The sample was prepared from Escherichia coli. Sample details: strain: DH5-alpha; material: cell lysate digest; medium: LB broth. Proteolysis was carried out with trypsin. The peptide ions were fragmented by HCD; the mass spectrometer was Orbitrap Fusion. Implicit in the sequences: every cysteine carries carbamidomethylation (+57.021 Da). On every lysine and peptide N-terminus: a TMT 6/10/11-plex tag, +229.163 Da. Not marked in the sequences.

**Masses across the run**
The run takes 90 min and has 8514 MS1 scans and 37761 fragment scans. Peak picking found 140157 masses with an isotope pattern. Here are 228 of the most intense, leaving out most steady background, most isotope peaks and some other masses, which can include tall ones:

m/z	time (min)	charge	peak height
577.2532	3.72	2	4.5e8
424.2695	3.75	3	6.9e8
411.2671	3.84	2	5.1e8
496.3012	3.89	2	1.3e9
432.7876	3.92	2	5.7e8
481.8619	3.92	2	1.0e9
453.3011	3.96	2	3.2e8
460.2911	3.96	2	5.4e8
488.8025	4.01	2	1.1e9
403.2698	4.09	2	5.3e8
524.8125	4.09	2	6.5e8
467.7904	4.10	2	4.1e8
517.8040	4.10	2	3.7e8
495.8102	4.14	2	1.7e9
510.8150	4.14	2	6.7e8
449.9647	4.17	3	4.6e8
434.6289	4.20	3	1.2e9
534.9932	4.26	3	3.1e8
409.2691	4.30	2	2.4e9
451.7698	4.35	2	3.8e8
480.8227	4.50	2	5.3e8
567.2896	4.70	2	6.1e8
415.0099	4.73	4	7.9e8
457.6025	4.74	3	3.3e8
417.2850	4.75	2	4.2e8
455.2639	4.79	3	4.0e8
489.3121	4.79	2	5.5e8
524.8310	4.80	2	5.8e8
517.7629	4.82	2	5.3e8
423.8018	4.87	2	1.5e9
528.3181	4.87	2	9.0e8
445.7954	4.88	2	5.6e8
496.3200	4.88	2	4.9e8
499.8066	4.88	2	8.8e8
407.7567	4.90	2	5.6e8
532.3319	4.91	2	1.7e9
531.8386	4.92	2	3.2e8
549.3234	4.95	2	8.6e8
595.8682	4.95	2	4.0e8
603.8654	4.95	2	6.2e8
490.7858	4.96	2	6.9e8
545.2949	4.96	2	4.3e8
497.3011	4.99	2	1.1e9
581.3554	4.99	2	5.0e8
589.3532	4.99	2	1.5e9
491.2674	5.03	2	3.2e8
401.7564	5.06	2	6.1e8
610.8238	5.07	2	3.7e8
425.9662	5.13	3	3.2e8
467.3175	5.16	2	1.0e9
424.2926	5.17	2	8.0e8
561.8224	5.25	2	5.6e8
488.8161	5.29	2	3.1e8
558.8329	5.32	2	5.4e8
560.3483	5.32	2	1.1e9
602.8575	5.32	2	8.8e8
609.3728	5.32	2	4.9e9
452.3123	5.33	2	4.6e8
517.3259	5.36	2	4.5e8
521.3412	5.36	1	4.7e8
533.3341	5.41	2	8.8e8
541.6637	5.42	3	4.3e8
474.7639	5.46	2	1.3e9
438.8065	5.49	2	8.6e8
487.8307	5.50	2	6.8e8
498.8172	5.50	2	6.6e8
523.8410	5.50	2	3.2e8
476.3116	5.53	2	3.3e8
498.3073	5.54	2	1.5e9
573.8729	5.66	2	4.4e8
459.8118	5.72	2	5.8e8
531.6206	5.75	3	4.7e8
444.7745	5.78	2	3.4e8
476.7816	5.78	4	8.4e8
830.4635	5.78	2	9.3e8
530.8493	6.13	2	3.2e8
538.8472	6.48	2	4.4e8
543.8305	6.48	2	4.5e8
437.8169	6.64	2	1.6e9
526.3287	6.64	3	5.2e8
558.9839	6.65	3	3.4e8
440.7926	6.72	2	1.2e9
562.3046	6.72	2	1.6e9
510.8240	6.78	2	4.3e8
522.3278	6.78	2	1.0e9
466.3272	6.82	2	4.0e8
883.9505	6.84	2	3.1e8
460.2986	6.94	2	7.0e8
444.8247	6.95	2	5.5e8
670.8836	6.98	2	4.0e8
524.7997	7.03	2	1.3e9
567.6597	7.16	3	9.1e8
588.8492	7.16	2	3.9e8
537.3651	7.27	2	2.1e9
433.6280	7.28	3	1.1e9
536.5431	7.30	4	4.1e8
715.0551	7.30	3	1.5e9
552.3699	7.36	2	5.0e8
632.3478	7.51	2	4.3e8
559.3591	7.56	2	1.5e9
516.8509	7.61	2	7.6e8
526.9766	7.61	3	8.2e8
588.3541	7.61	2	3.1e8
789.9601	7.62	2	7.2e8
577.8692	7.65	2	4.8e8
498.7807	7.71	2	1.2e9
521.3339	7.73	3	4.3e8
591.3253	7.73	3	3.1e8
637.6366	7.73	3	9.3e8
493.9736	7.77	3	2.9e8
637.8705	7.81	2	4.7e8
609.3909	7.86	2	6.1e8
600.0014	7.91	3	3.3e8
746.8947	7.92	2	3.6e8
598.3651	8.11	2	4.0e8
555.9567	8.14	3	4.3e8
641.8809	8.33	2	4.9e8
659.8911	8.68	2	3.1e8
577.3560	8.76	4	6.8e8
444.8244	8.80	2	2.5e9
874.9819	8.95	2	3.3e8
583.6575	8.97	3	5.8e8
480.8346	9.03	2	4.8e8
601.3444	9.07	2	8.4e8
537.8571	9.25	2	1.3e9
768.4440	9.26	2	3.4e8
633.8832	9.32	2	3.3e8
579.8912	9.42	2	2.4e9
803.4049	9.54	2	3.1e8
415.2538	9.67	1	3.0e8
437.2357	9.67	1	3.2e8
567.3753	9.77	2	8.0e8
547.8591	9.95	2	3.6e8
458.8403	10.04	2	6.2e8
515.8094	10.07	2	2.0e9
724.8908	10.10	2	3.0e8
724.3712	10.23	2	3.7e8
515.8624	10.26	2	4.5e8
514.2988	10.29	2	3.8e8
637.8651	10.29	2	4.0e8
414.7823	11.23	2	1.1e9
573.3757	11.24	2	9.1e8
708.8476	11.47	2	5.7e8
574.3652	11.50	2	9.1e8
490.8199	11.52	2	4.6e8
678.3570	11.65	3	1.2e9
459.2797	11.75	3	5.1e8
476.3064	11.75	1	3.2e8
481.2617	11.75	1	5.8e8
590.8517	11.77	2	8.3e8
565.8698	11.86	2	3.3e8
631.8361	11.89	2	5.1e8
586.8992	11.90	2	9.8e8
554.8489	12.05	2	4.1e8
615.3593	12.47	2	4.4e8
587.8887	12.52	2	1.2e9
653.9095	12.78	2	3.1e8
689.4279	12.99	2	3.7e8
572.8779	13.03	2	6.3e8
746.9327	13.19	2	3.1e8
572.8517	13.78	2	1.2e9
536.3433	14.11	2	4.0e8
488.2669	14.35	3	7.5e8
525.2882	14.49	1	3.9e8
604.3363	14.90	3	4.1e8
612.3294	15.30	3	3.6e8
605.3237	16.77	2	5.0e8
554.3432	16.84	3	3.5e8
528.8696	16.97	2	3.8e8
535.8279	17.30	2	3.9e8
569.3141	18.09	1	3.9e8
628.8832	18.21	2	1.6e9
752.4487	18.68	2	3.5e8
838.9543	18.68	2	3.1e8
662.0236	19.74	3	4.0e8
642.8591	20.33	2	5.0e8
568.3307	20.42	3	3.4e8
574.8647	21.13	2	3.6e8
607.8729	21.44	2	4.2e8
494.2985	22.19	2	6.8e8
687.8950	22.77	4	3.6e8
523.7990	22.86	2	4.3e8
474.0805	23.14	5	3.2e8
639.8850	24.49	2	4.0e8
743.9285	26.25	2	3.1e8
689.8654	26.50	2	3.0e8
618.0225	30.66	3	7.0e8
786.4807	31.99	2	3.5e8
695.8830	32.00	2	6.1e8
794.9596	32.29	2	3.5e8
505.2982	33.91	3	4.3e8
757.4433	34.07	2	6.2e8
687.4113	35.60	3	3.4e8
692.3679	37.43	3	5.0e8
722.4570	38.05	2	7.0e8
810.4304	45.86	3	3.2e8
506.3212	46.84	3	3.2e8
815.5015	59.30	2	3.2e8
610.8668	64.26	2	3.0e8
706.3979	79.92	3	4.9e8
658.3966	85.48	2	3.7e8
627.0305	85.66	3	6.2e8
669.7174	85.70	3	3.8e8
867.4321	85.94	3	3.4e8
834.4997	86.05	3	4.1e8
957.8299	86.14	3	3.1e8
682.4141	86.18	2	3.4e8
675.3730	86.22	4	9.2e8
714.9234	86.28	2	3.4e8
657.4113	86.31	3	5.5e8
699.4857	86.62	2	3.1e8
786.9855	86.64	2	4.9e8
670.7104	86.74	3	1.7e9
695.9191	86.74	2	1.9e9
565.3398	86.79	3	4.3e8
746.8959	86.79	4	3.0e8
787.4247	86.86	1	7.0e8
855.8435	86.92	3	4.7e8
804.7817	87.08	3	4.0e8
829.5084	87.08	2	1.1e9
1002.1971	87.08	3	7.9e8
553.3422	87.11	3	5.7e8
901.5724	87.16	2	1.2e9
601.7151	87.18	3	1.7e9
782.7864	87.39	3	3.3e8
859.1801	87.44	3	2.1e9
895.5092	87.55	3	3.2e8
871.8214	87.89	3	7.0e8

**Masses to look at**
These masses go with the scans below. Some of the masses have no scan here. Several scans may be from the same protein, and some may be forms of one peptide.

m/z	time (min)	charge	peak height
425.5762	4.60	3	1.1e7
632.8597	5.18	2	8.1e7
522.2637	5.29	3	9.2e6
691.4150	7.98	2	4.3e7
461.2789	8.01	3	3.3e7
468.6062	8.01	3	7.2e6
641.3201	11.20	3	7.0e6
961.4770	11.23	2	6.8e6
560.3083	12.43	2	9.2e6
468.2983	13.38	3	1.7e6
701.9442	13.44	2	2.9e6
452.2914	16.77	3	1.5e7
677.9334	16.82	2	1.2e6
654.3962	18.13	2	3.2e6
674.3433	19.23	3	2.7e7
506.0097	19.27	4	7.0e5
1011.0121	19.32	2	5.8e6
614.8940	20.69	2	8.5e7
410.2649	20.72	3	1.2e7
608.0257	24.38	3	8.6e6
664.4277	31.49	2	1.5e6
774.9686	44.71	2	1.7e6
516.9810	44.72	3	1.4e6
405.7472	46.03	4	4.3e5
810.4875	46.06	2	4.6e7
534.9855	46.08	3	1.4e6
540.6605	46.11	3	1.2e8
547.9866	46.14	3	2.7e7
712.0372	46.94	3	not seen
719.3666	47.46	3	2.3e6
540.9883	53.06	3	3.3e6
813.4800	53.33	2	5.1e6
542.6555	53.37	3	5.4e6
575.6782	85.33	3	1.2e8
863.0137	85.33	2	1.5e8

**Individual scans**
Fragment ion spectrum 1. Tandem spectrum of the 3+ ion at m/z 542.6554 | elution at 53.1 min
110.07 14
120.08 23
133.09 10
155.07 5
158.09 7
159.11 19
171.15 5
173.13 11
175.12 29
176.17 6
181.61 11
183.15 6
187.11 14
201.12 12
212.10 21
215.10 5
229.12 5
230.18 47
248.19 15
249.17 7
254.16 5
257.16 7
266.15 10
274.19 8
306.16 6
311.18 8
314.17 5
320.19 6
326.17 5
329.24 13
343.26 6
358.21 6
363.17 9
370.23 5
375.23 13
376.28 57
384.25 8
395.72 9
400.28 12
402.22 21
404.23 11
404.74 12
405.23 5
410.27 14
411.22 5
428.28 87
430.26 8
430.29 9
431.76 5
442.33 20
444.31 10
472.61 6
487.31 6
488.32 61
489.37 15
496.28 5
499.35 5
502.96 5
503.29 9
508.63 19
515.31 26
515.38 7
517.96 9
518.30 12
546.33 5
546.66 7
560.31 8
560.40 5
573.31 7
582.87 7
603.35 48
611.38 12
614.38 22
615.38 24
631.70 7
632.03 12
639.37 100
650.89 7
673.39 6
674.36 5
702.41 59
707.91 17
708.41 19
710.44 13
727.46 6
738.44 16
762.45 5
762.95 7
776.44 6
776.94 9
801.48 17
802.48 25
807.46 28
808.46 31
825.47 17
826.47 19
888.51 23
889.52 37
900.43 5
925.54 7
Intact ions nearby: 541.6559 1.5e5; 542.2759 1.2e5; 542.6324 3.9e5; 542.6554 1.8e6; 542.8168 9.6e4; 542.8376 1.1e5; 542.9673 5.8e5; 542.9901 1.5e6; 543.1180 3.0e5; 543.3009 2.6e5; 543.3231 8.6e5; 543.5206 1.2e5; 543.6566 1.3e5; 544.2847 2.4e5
What it could be: {"PTPNVSVVDLTVR": "99%"}
Annotated peaks:
158.09  y1-NH3
175.12  y1
257.16  y2-NH3
274.19  y2
314.17  int(VVD)
358.21  y3-NH3
375.23  y3
488.32  y4
603.35  y5
639.37  b4
702.41  y6
738.44  b5
801.48  y7
807.46  b6-H2O
825.47  b6
888.51  y8

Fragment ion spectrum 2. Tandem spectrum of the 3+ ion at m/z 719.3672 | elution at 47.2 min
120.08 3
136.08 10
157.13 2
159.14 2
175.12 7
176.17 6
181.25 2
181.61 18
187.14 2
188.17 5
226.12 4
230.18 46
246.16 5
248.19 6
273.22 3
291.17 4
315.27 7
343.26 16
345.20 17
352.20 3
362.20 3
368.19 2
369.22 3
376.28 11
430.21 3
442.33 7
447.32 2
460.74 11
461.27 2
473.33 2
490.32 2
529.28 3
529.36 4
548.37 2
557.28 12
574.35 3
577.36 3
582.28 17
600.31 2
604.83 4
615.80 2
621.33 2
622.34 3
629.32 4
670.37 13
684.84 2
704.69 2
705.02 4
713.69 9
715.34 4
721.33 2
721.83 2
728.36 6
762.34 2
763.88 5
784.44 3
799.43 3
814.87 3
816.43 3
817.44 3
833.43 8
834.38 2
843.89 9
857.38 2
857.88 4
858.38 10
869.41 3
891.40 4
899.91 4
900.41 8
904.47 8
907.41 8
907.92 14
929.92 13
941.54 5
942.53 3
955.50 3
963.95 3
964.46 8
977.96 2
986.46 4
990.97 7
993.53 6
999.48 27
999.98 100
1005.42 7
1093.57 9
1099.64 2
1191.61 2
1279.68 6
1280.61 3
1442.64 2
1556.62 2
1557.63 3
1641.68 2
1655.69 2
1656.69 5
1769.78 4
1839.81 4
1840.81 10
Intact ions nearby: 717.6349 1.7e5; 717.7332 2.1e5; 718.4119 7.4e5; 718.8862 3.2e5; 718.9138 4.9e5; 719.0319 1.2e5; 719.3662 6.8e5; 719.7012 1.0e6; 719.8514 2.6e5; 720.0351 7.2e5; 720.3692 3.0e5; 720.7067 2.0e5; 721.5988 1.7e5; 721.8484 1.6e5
What it could be: {"LVSWYDNETGYSNK + a sodium ion in place of a proton (+21.982 Da) (site open)": "90%"}
Annotated peaks:
136.08  imm Y
315.27  a1
343.26  b1
362.20  y4-NH3++
376.28  y1
442.33  b2
490.32  y2
529.36  b3
577.36  y3
582.28  y8++
713.69  prec-NH3+++
721.33  y10++
721.83  y10++ M+1
857.88  y12++
907.41  y13++
907.92  y13++ M+1
993.53  b6

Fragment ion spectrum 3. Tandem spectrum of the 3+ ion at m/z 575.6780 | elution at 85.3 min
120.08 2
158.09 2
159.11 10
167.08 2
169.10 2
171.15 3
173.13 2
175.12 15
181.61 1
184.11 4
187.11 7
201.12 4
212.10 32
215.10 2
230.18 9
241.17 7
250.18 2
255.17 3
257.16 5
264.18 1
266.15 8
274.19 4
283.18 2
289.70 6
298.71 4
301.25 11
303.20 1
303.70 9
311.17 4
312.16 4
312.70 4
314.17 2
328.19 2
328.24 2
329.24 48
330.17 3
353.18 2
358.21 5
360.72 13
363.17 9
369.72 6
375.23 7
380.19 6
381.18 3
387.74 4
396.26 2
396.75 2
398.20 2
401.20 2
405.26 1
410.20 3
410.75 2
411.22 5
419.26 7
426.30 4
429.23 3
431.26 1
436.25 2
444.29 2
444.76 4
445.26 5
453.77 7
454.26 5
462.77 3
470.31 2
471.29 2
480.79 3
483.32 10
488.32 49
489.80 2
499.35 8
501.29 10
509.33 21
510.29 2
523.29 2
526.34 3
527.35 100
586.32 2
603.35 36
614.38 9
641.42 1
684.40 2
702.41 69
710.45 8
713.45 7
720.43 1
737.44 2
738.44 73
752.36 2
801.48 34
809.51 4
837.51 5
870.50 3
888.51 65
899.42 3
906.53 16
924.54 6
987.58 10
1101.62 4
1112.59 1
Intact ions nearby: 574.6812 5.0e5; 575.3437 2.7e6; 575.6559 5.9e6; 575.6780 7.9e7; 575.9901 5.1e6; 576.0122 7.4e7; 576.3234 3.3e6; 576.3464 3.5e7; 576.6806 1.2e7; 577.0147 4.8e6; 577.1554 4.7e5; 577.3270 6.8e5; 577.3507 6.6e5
Relative to scan 1, this peptide measures about 99.07 Da heavier. Recurring here: that scan's y1, y2, y3, y4, y5, y6, y7 and y8. Shifted by that mass: scan 1's b4 to 738.44 (b5 here), b5 to 837.51 (b6 here), b6 to 924.54 (b7 here).
What it could be: {"VPTPNVSVVDLTVR": "99%"}
Annotated peaks:
158.09  y1-NH3
159.11  int(VS-CO)
169.10  int(VS-H2O)
173.13  int(TV-CO)
175.12  y1
184.11  int(PN-CO)
187.11  int(VS)
201.12  int(TV)
212.10  int(PN)
215.10  int(VD)
257.16  y2-NH3
274.19  y2
311.17  int(PNV)
312.16  int(DLT-H2O)
314.17  int(VVD)
328.19  int(VDL)
330.17  int(DLT)
358.21  y3-NH3
375.23  y3
398.20  int(PNVS)
401.20  int(SVVD)
410.20  int(PTPN)
429.23  int(VDLT)
436.25  y8-NH3++
444.76  y8++
470.31  y4-H2O
471.29  y4-NH3
488.32  y4
586.32  y5-NH3
603.35  y5
684.40  y6-H2O
702.41  y6
720.43  b5-H2O
738.44  b5
801.48  y7
837.51  b6
870.50  y8-H2O
888.51  y8
906.53  b7-H2O
924.54  b7
987.58  y9
1101.62  y10

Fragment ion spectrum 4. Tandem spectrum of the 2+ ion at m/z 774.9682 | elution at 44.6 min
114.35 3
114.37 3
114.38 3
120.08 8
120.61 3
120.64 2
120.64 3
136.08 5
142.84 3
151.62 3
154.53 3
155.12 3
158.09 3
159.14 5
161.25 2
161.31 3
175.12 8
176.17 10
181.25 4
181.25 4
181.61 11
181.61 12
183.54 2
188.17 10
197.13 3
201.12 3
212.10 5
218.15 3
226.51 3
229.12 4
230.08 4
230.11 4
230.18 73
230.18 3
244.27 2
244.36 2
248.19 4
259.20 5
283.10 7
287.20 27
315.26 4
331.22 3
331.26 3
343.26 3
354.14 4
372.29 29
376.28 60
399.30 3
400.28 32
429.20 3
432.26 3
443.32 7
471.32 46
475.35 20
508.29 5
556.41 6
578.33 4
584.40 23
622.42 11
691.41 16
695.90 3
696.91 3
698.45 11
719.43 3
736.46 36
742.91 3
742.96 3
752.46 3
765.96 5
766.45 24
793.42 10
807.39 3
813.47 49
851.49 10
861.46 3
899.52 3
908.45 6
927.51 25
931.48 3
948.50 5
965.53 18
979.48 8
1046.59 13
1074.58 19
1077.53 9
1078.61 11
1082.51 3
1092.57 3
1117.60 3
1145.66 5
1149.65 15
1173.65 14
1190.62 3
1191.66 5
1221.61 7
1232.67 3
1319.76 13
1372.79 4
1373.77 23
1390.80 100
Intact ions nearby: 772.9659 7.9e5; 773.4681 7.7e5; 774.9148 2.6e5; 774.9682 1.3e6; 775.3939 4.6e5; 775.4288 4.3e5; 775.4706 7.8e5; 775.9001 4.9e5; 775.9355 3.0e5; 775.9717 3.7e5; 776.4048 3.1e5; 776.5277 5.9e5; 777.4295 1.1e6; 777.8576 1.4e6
What it could be: {"GIALNDNFVK": "99%"}
Annotated peaks:
120.08  imm F
230.08  int(ND)
259.20  a1
287.20  b1
372.29  a2
376.28  y1
400.28  b2
443.32  a3
471.32  b3
475.35  y2
556.41  a4
584.40  b4
622.42  y3
698.45  b5
719.43  y4-NH3
736.46  y4
765.96  prec-H2O++
766.45  prec-NH3++
813.47  b6
851.49  y5
899.52  a7
927.51  b7
948.50  y6-NH3
965.53  y6
1046.59  a8
1074.58  b8
1078.61  y7
1145.66  a9
1149.65  y8
1173.65  b9

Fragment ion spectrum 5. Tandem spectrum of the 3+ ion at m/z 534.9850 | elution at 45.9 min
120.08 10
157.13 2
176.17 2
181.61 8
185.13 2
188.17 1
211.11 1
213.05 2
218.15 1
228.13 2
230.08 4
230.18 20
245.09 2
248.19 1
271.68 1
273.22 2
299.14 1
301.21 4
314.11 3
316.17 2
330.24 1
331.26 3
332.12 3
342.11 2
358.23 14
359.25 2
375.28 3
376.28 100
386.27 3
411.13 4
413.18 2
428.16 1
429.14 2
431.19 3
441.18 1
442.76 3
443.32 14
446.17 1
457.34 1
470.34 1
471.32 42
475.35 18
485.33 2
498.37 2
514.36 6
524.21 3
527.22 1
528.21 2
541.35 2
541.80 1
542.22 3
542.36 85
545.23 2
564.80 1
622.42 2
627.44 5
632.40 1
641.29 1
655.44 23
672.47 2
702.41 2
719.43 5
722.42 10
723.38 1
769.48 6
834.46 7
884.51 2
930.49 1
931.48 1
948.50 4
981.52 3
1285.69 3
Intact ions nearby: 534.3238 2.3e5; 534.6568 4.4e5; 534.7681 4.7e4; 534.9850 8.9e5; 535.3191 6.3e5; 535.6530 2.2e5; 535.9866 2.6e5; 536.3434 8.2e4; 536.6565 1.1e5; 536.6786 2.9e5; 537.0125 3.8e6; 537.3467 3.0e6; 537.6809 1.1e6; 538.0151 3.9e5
Compared with scan 4, the neutral mass is about 54.01 Da heavier. Shared peaks include that scan's y1, y2 and y3. Moved by the same mass: that scan's b7 to 981.52 (b8 here).
What it could be: {"AGIALNDN(-17.03)FVK": "90%"}
Annotated peaks:
120.08  imm F
157.13  int(IA-CO)
185.13  int(IA)
213.05  int(DN(-17.03))
228.13  int(LN)
230.08  int(ND)
245.09  int(N(-17.03)F)
273.22  a1
301.21  b1
330.24  a2
358.23  b2
359.25  y1-NH3
376.28  y1
443.32  a3
457.34  y2-H2O
471.32  b3
475.35  y2
514.36  a4
542.36  b4
622.42  y3
627.44  a5
655.44  b5
702.41  y4-NH3
719.43  y4
769.48  b6
834.46  y5
884.51  b7
930.49  y6-H2O
931.48  y6-NH3
948.50  y6
981.52  b8
1285.69  y10-NH3

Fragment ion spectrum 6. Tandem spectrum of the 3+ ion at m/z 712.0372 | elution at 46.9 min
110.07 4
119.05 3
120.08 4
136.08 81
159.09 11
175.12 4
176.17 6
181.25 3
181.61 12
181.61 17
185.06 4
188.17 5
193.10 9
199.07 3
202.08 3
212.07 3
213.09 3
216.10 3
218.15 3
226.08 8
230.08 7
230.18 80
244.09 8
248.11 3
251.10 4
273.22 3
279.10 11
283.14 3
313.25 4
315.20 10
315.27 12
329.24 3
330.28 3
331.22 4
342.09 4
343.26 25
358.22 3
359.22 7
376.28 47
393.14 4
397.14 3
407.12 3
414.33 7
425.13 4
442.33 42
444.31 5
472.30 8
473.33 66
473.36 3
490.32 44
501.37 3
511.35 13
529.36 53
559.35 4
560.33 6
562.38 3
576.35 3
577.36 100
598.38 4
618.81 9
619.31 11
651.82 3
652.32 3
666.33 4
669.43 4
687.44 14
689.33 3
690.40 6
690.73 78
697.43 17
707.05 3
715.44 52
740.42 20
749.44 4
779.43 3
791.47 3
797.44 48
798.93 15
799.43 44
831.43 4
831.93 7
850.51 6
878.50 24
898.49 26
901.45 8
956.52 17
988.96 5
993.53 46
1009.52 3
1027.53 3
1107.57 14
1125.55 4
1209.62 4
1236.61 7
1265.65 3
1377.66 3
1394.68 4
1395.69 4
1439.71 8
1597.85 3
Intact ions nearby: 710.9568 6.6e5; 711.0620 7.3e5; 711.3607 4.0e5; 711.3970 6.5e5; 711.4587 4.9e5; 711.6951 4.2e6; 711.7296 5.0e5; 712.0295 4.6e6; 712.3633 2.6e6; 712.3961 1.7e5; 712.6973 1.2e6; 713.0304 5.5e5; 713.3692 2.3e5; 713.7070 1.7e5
Relative to scan 2, the neutral mass is about 21.99 Da lighter. The peaks in common include that scan's b1, b2, b3, b6, y1, y2 and y3.
What it could be: {"LVSWYDNETGYSNK": "99%"}
Annotated peaks:
136.08  imm Y
159.09  imm W
202.08  int(SN)
216.10  int(NE-CO)
226.08  int(NE-H2O)
230.08  int(DN)
244.09  int(NE)
251.10  int(YS)
279.10  int(YD)
315.27  a1
343.26  b1
376.28  y1
393.14  int(YDN)
414.33  a2
442.33  b2
490.32  y2
501.37  a3
511.35  b3-H2O
529.36  b3
559.35  y3-H2O
560.33  y3-NH3
577.36  y3
687.44  a4
697.43  b4-H2O
715.44  b4
740.42  y4
779.43  y5-H2O
797.44  y5
850.51  a5
878.50  b5
898.49  y6
993.53  b6
1009.52  y7-H2O
1027.53  y7
1107.57  b7
1236.61  b8
1377.66  b10-NH3
1394.68  b10
1395.69  b10 M+1

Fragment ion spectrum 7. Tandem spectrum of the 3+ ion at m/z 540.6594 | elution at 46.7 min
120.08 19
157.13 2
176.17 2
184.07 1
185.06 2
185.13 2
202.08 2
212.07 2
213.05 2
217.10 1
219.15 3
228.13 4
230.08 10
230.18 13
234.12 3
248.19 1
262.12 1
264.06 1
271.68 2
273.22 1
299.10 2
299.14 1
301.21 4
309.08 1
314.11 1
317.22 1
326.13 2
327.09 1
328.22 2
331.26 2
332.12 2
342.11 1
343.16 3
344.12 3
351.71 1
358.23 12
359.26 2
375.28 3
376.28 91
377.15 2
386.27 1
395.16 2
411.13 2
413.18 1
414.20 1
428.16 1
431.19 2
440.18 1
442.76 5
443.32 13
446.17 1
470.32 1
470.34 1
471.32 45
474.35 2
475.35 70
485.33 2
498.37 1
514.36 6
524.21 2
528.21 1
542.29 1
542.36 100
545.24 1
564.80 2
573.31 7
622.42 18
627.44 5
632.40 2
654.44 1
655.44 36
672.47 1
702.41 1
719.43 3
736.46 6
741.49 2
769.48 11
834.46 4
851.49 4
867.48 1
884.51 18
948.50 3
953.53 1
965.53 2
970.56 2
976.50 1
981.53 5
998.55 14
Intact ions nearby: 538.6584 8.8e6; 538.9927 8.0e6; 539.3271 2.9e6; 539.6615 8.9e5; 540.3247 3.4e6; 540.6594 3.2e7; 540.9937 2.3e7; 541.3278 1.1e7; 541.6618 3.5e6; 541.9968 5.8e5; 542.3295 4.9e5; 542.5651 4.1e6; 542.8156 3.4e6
Relative to scan 5, this peptide measures about 17.02 Da heavier. Recurring here: that scan's b3, b4, b5, b6, b7, y1, y2 and y3. Shifted by that mass: that scan's b8 to 998.55, y4 to 736.46, y5 to 851.49, y6 to 965.53.
What it could be: {"AGIALNDNFVK": "99%"}
Annotated peaks:
120.08  imm F
157.13  int(IA-CO)
185.13  int(IA)
202.08  int(ND-CO)
228.13  int(LN)
230.08  int(ND)
234.12  int(NF-CO)
262.12  int(NF)
273.22  a1
301.21  b1
358.23  b2
359.26  y1-NH3
376.28  y1
443.32  a3
471.32  b3
475.35  y2
514.36  a4
542.36  b4
622.42  y3
627.44  a5
655.44  b5
719.43  y4-NH3
736.46  y4
741.49  a6
769.48  b6
834.46  y5-NH3
851.49  y5
867.48  b7-NH3
884.51  b7
948.50  y6-NH3
965.53  y6
970.56  a8
981.53  b8-NH3
998.55  b8

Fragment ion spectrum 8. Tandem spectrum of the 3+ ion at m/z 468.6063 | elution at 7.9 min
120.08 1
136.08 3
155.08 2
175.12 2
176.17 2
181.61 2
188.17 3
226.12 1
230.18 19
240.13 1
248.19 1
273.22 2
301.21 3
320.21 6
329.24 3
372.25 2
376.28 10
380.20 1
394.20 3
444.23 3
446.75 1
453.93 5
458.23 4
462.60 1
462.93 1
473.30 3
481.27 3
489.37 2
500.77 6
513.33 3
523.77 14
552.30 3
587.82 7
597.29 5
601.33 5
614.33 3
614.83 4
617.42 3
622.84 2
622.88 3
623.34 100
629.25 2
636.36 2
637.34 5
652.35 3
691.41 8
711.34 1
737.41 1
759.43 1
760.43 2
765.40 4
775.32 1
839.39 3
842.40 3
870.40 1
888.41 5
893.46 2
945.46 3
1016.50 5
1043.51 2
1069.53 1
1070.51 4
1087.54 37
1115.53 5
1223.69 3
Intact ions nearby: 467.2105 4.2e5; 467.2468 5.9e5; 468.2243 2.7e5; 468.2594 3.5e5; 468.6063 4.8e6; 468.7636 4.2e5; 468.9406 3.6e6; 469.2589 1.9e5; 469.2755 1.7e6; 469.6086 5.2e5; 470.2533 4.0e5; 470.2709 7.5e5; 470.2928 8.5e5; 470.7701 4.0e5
What it could be: {"AATYEQIK and a sodium ion in place of a proton (+21.982 Da), position not fixed by the fragments": "40%", "other": "60%"}
Annotated peaks:
136.08  imm Y
273.22  a1
301.21  b1
372.25  b2
376.28  y1
462.60  prec-H2O+++
462.93  prec-NH3+++
473.30  b3
489.37  y2
552.30  y7++
617.42  y3
636.36  b4

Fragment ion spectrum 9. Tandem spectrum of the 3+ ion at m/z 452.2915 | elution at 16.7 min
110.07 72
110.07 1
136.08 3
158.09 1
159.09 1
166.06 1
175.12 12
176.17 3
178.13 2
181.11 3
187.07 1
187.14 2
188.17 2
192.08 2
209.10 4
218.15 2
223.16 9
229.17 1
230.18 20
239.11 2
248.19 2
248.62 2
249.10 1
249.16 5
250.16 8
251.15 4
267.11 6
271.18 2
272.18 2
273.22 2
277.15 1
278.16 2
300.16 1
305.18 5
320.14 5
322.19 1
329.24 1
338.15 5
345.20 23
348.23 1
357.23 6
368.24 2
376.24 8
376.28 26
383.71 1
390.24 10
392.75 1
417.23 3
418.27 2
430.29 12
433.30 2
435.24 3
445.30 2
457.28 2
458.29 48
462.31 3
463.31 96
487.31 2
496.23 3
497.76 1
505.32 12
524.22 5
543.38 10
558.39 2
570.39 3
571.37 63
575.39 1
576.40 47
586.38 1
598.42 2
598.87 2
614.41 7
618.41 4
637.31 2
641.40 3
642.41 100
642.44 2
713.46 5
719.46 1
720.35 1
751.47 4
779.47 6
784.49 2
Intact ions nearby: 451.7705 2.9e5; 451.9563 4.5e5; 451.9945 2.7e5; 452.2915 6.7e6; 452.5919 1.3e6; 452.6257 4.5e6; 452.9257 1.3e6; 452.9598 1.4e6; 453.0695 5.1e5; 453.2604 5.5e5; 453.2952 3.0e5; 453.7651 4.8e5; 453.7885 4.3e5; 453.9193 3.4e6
What it could be: {"DLIAHISK": "99%"}
Annotated peaks:
110.07  imm H
181.11  int(AH-CO)
209.10  int(AH)
223.16  y2-H2O++
251.15  int(HI)
322.19  int(IAH)
345.20  b1
348.23  y4-H2O++
357.23  y4++
376.28  y1
390.24  b5++
392.75  y5++
430.29  a2
445.30  y2-H2O
458.29  b2
463.31  y2
543.38  a3
558.39  y3-H2O
571.37  b3
576.40  y3
614.41  a4
642.41  b4
713.46  y4
751.47  a5
779.47  b5
784.49  y5

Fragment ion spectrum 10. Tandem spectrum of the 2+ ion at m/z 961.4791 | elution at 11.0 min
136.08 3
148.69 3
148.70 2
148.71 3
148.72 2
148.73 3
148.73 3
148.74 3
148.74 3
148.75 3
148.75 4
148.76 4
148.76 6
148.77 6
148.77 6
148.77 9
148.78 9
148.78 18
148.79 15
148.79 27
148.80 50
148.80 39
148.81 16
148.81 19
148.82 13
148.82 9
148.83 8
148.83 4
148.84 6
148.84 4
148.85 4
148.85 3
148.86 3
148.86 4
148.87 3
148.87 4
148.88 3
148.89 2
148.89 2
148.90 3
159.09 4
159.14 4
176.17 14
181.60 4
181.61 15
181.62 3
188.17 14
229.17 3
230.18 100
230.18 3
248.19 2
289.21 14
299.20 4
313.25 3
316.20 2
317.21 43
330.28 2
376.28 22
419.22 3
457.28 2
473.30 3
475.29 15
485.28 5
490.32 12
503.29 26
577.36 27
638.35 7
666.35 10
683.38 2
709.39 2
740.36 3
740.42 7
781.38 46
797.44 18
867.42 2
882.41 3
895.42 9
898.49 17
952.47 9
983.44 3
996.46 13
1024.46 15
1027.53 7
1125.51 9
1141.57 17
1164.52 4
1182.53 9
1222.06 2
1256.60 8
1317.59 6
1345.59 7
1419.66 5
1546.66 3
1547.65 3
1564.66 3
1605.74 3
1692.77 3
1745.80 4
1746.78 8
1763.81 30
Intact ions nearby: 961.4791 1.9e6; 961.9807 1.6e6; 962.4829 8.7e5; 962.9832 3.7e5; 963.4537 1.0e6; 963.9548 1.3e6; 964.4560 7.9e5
Relative to scan 6, the neutral mass is about 212.15 Da lighter. Recurring here: that scan's y1, y2, y3, y4, y5, y6 and y7. Moved by the same mass: scan 6's b3 to 317.21 (b1 here), b4 to 503.29 (b2 here), b5 to 666.35 (b3 here), b6 to 781.38 (b4 here), b7 to 895.42 (b5 here).
What it could be: {"SWYDNETGYSNK": "99%"}
Annotated peaks:
136.08  imm Y
159.09  imm W
289.21  a1
317.21  b1
376.28  y1
473.30  y2-NH3
475.29  a2
485.28  b2-H2O
490.32  y2
503.29  b2
577.36  y3
638.35  a3
666.35  b3
740.42  y4
781.38  b4
797.44  y5
867.42  a5
895.42  b5
898.49  y6
952.47  prec-H2O++
996.46  a6
1024.46  b6
1027.53  y7
1125.51  b7
1141.57  y8
1164.52  b8-H2O
1182.53  b8
1256.60  y9
1317.59  a9
1345.59  b9
1419.66  y10
1546.66  b11
1547.65  b11 M+1
1605.74  y11

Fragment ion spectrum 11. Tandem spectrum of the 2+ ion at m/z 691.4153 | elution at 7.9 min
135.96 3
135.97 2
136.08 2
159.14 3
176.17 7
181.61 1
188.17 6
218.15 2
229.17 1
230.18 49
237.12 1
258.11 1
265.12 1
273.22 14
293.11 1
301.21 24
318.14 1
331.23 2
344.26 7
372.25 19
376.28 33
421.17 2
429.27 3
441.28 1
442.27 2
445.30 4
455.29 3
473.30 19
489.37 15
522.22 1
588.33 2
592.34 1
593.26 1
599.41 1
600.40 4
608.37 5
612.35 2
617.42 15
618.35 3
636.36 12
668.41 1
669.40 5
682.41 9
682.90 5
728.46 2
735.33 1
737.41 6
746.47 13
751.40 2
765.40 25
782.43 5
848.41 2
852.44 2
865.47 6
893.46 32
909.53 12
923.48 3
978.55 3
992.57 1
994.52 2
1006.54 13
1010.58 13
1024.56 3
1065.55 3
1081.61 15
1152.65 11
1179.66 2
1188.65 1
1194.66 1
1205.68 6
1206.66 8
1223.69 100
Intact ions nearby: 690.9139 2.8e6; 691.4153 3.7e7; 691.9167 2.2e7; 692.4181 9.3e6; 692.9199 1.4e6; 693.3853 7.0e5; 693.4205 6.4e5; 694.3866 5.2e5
What it could be: {"AATYEQIK": "99%"}
Annotated peaks:
136.08  imm Y
237.12  int(TY-CO)
258.11  int(EQ)
265.12  int(TY)
273.22  a1
293.11  int(YE)
301.21  b1
344.26  a2
372.25  b2
376.28  y1
445.30  a3
455.29  b3-H2O
473.30  b3
489.37  y2
599.41  y3-H2O
600.40  y3-NH3
608.37  a4
617.42  y3
618.35  b4-H2O
636.36  b4
682.41  prec-H2O++
682.90  prec-NH3++
728.46  y4-H2O
737.41  a5
746.47  y4
765.40  b5
865.47  a6
893.46  b6
909.53  y5
978.55  a7
992.57  y6-H2O
1006.54  b7
1010.58  y6
1081.61  y7

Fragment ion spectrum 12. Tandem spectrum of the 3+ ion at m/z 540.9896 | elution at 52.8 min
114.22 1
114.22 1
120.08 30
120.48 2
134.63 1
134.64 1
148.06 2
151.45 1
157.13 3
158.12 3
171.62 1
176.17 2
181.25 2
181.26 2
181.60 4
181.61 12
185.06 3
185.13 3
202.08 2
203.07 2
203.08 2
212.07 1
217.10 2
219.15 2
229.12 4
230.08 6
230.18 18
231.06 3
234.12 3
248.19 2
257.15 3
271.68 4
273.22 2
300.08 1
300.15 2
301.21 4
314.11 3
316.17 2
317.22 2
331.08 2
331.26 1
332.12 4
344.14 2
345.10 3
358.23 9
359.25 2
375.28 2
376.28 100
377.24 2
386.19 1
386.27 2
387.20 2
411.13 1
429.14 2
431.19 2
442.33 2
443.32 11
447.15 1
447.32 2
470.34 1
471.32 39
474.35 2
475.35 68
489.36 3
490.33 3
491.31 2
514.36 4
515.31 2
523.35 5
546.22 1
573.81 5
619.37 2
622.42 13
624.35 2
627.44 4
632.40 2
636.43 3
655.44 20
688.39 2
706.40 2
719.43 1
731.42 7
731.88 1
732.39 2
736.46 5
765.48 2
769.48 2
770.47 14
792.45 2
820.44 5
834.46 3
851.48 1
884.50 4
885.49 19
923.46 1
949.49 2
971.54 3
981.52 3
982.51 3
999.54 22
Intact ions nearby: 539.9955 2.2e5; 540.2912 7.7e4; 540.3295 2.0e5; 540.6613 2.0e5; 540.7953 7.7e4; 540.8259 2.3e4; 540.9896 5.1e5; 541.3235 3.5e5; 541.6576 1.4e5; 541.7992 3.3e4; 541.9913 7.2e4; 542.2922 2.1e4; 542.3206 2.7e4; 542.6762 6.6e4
Against scan 7, this peptide measures about 0.99 Da heavier. Recurring here: scan 7's b2, b3, b5, y1, y2, y3, y4 and y5. Shifted by that mass: scan 7's b6 to 770.47, b7 to 885.49, b8 to 999.54.
What it could be: {"AGIALN(+0.98)DNFVK": "99%"}
Annotated peaks:
120.08  imm F
157.13  int(IA-CO)
185.13  int(IA)
202.08  int(DN-CO)
203.07  int(N(+0.98)D-CO)
229.12  int(LN(+0.98))
230.08  int(DN)
231.06  int(N(+0.98)D)
273.22  a1
300.15  int(ALN(+0.98))
301.21  b1
358.23  b2
359.25  y1-NH3
376.28  y1
443.32  a3
471.32  b3
475.35  y2
622.42  y3
627.44  a5
655.44  b5
719.43  y4-NH3
736.46  y4
770.47  b6
834.46  y5-NH3
851.48  y5
885.49  b7
949.49  y6-NH3
971.54  a8
981.52  b8-H2O
982.51  b8-NH3
999.54  b8

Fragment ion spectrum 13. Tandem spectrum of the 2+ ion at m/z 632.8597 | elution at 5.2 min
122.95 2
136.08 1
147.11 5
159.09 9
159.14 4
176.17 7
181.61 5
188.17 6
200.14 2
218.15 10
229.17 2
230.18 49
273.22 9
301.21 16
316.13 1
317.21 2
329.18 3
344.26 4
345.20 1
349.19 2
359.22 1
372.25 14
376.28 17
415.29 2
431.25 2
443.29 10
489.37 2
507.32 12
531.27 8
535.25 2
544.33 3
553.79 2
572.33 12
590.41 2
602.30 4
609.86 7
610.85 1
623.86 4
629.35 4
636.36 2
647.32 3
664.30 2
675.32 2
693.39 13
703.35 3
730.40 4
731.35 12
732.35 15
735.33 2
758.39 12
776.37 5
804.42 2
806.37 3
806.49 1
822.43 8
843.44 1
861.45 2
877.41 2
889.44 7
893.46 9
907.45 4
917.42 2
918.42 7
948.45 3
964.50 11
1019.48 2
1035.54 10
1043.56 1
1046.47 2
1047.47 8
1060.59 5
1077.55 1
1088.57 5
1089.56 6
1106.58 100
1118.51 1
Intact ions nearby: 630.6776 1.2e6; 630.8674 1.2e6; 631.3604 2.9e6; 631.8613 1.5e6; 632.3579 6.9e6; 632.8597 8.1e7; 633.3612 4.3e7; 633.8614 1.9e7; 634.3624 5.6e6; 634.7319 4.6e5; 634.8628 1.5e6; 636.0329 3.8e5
What it could be: {"AAAEGEMK": "99%"}
Annotated peaks:
273.22  a1
301.21  b1
344.26  a2
372.25  b2
376.28  y1
415.29  a3
443.29  b3
507.32  y2
544.33  a4
572.33  b4
623.86  prec-H2O++
629.35  b5
636.36  y3
693.39  y4
730.40  a6
758.39  b6
804.42  y5-H2O
822.43  y5
889.44  b7
893.46  y6
964.50  y7

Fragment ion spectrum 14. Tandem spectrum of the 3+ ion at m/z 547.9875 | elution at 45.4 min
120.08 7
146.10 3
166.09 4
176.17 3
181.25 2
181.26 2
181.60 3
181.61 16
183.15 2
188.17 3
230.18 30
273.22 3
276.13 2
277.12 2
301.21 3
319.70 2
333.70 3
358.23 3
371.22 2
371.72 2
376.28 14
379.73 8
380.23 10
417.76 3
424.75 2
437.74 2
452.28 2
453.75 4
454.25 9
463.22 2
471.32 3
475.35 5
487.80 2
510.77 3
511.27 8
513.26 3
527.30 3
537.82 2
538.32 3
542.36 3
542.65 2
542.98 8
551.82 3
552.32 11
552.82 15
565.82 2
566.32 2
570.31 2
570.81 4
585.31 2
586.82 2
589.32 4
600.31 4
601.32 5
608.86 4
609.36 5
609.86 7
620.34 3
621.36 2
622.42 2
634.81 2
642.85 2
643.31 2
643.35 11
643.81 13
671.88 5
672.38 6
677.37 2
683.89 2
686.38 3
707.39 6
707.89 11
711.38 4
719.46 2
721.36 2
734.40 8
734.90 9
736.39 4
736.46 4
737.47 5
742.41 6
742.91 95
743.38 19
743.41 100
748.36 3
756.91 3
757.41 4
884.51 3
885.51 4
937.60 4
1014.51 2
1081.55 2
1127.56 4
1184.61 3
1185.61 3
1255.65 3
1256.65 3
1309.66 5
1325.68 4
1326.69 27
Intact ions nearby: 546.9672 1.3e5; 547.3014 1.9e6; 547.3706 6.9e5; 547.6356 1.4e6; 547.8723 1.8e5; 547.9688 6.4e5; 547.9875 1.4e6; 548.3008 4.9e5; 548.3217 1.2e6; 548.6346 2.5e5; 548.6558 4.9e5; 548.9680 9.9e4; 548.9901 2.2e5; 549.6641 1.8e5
What it could be: {"AGIALNDNFVK, carrying a sodium ion in place of a proton (+21.982 Da) at an undetermined site": "40%", "other": "60%"}
Annotated peaks:
120.08  imm F
273.22  a1
301.21  b1
358.23  b2
376.28  y1
471.32  b3
475.35  y2
542.36  b4
622.42  y3
736.46  y4

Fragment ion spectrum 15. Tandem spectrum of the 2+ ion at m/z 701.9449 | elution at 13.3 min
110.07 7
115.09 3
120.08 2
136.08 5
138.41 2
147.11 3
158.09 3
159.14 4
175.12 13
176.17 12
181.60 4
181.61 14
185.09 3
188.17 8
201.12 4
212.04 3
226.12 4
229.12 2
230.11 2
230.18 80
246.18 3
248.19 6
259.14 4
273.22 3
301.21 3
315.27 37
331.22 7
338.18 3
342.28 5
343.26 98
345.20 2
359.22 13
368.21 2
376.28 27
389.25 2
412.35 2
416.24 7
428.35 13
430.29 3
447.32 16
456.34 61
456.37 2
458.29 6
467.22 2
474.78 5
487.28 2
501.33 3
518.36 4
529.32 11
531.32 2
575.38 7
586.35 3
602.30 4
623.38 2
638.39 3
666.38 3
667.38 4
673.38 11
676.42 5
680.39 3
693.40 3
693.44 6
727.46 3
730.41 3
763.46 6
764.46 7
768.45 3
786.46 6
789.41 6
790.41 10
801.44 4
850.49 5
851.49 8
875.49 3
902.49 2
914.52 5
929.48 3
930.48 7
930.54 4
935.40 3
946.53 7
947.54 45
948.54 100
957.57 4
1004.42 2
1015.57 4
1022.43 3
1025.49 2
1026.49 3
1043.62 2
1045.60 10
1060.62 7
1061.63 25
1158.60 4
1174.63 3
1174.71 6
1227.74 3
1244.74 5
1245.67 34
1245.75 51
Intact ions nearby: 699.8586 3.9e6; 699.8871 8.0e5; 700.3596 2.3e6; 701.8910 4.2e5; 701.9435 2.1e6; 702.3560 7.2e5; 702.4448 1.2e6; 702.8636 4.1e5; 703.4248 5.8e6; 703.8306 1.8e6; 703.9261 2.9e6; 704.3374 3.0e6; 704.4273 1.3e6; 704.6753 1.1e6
What it could be: {"IIPSSTGAAK": "99%"}
Annotated peaks:
230.11  int(TGA)
315.27  a1
343.26  b1
376.28  y1
428.35  a2
430.29  y2-NH3
447.32  y2
456.34  b2
501.33  y3-NH3
518.36  y3
575.38  y4
676.42  y5
693.44  prec-NH3++
727.46  b5
763.46  y6
850.49  y7
947.54  y8
1043.62  y9-NH3
1060.62  y9

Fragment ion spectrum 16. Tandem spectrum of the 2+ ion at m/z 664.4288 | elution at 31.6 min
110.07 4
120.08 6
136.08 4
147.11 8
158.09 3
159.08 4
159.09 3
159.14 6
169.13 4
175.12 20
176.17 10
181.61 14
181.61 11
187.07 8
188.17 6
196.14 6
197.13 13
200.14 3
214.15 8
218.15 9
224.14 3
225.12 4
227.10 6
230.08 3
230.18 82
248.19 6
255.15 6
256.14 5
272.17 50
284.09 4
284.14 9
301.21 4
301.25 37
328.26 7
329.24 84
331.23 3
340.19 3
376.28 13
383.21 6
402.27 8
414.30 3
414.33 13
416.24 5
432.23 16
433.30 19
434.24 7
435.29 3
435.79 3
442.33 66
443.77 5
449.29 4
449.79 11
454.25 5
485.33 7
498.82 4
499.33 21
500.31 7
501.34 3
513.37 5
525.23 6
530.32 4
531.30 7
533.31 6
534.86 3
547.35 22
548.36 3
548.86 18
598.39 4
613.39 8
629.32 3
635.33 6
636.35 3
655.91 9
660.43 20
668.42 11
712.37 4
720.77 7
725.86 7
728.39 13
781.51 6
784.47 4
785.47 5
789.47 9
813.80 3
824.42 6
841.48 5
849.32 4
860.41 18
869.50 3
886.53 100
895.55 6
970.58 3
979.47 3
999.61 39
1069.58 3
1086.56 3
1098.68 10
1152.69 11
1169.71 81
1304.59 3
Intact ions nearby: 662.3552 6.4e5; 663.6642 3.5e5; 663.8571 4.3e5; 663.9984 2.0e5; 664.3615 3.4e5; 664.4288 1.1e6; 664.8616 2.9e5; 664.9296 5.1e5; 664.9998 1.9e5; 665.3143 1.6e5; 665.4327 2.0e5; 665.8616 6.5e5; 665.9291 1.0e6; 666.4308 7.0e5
What it could be: {"VLPELNGK": "99%"}
Annotated peaks:
301.25  a1
329.24  b1
376.28  y1
414.33  a2
433.30  y2
442.33  b2
443.77  y6++
500.31  y7++
530.32  y3-NH3
547.35  y3
655.91  prec-NH3++
660.43  y4
668.42  b4
781.51  b5
789.47  y5
869.50  y6-NH3
886.53  y6
895.55  b6
999.61  y7

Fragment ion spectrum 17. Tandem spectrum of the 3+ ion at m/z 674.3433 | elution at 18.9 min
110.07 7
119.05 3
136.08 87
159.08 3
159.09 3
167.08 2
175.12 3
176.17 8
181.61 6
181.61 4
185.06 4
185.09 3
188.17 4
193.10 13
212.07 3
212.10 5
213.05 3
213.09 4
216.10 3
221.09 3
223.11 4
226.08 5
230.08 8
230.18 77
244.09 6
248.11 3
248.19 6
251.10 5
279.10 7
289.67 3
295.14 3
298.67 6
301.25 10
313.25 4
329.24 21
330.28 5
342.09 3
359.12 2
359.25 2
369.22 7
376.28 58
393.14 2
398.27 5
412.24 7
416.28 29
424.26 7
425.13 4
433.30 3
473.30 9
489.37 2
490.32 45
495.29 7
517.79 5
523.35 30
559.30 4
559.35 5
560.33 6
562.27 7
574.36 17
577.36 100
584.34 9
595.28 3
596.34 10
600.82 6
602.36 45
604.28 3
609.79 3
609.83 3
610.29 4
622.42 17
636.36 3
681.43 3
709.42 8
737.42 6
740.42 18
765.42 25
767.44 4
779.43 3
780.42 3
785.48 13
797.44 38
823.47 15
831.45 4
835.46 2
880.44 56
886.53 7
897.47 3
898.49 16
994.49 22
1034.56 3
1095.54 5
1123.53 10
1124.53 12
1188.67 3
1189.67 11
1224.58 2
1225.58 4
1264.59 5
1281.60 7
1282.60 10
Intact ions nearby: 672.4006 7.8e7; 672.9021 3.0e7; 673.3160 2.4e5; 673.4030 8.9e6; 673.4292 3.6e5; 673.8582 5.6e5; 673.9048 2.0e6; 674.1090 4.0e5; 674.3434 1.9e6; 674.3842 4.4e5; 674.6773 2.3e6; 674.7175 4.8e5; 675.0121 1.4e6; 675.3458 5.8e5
Against scan 10, this peptide measures about 99.06 Da heavier. Recurring here: that scan's y1, y2, y3, y4, y5 and y6. Moved by the same mass: scan 10's b1 to 416.28 (b2 here), b2 to 602.36 (b3 here), b3 to 765.42 (b4 here), b4 to 880.44 (b5 here), b5 to 994.49 (b6 here).
What it could be: {"VSWYDNETGYSNK": "99%"}
Annotated peaks:
136.08  imm Y
159.08  int(TG)
159.09  imm W
193.10  int(GY-CO)
216.10  int(NE-CO)
221.09  int(GY)
223.11  int(YS-CO)
226.08  int(NE-H2O)
230.08  int(DN)
244.09  int(NE)
251.10  int(YS)
279.10  int(YD)
301.25  a1
329.24  b1
359.12  int(DNE)
359.25  y1-NH3
376.28  y1
393.14  int(YDN)
398.27  b2-H2O
416.28  b2
473.30  y2-NH3
490.32  y2
559.35  y3-H2O
560.33  y3-NH3
574.36  a3
577.36  y3
584.34  b3-H2O
602.36  b3
737.42  a4
740.42  y4
765.42  b4
779.43  y5-H2O
780.42  y5-NH3
797.44  y5
880.44  b5
898.49  y6
994.49  b6
1095.54  a7
1123.53  b7
1124.53  y8-NH3
1224.58  b8
1264.59  b9-NH3
1281.60  b9
1282.60  b9 M+1

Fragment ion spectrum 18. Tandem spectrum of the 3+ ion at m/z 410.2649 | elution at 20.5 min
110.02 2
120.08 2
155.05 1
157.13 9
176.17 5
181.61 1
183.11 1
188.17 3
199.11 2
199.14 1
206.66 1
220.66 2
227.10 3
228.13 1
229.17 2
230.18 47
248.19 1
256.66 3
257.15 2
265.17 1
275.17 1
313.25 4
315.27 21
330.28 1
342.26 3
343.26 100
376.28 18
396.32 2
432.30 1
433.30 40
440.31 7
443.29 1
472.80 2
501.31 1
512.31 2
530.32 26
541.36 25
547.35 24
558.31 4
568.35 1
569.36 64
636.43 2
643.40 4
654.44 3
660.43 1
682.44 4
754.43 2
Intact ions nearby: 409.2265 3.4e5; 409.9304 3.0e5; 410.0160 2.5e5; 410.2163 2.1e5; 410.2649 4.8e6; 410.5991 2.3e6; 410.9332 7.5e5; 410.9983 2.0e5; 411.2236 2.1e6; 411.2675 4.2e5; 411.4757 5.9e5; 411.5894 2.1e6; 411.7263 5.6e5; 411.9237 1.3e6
Compared with scan 16, the neutral mass is about 99.07 Da lighter. Shared peaks include scan 16's y1, y2, y3 and y4. Moved by the same mass: that scan's b2 to 343.26 (b1 here), b4 to 569.36 (b3 here), b5 to 682.44 (b4 here).
What it could be: {"LPELNGK": "99%"}
Annotated peaks:
315.27  a1
343.26  b1
376.28  y1
433.30  y2
440.31  b2
530.32  y3-NH3
541.36  a3
547.35  y3
569.36  b3
643.40  y4-NH3
654.44  a4
660.43  y4
682.44  b4

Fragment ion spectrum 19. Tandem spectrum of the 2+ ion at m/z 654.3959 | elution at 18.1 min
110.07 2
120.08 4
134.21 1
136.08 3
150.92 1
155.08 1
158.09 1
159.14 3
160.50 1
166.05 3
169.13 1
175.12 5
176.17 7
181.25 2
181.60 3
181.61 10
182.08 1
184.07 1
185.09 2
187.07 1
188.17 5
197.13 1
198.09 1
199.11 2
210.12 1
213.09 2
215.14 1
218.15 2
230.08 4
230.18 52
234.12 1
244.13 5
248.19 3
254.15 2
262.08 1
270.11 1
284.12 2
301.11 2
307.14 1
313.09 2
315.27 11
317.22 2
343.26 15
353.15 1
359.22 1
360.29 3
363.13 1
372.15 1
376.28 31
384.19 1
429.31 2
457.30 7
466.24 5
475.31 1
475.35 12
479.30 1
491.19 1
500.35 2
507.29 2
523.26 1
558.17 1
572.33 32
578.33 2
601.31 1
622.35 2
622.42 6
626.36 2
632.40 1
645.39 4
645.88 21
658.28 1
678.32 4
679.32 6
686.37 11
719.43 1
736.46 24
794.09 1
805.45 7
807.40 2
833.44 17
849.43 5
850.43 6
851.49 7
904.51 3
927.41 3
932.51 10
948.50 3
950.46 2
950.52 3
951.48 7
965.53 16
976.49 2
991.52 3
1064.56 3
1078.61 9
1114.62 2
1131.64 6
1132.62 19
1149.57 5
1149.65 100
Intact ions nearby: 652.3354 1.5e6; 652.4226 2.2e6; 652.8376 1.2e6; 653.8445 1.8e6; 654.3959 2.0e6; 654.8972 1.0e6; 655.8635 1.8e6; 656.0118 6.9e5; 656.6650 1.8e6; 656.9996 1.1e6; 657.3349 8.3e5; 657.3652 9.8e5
Relative to scan 4, the neutral mass is about 241.14 Da lighter. Recurring here: that scan's y1, y2, y3, y4, y5 and y6. Shifted by that mass: that scan's b4 to 343.26 (b1 here), b5 to 457.30 (b2 here), b6 to 572.33 (b3 here), b7 to 686.37 (b4 here), b8 to 833.44 (b5 here).
What it could be: {"LNDNFVK": "99%"}
Annotated peaks:
120.08  imm F
315.27  a1
343.26  b1
376.28  y1
429.31  a2
457.30  b2
475.35  y2
572.33  b3
622.42  y3
645.39  prec-H2O++
645.88  prec-NH3++
686.37  b4
719.43  y4-NH3
736.46  y4
805.45  a5
833.44  b5
851.49  y5
904.51  a6
932.51  b6
948.50  y6-NH3
965.53  y6

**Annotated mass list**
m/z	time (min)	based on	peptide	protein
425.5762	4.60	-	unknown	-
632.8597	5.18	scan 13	AAAEGEMK	gapA
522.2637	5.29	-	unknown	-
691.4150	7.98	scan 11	AATYEQIK	gapA
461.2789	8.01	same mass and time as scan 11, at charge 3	AATYEQIK	gapA
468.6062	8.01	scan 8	AATYEQIK with a sodium ion in place of a proton (+21.982 Da) (unlocalised) (only a guess)	gapA, if the peptide is right
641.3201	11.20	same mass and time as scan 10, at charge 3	SWYDNETGYSNK	gapA
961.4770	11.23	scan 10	SWYDNETGYSNK	gapA
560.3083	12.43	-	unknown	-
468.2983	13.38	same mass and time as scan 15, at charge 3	IIPSSTGAAK	gapA
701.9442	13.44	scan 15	IIPSSTGAAK	gapA
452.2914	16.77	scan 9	DLIAHISK	gapA
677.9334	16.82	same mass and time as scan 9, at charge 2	DLIAHISK	gapA
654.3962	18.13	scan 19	LNDNFVK	gapA
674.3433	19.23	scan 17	VSWYDNETGYSNK	gapA
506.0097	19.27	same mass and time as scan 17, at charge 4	VSWYDNETGYSNK	gapA
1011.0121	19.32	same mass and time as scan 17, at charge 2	VSWYDNETGYSNK	gapA
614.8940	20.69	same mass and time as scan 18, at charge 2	LPELNGK	gapA
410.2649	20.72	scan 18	LPELNGK	gapA
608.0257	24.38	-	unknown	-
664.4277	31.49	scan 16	VLPELNGK	gapA
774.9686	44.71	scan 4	GIALNDNFVK	gapA
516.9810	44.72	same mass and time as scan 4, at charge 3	GIALNDNFVK	gapA
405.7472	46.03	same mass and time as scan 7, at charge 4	AGIALNDNFVK	gapA
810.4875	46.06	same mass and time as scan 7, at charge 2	AGIALNDNFVK	gapA
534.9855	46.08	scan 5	AGIALNDN(-17.03)FVK	gapA
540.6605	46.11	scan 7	AGIALNDNFVK	gapA
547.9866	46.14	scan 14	AGIALNDNFVK, carrying a sodium ion in place of a proton (+21.982 Da) at an undetermined site (only a guess)	gapA, if the peptide is right
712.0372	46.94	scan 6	LVSWYDNETGYSNK	gapA
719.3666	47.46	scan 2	LVSWYDNETGYSNK, carrying a sodium ion in place of a proton (+21.982 Da) at an undetermined site	gapA
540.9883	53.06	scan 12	AGIALN(+0.98)DNFVK	gapA
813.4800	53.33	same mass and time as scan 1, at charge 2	PTPNVSVVDLTVR	gapA
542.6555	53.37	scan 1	PTPNVSVVDLTVR	gapA
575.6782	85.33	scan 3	VPTPNVSVVDLTVR	gapA
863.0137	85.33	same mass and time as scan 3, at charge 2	VPTPNVSVVDLTVR	gapA

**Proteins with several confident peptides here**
- Scans 1, 2, 3, 4, 5, 6, 7, 9, 10, 11, 12, 13, 15, 16, 17, 18 and 19: 14 peptides of Glyceraldehyde-3-phosphate dehydrogenase A (gapA, P0A9B4). These scans cover residues 204-213, 218-225, 233-246, 250-257, 262-269, 297-321 and 324-331 of its 331 residues. Scans 8 and 14 may belong here too.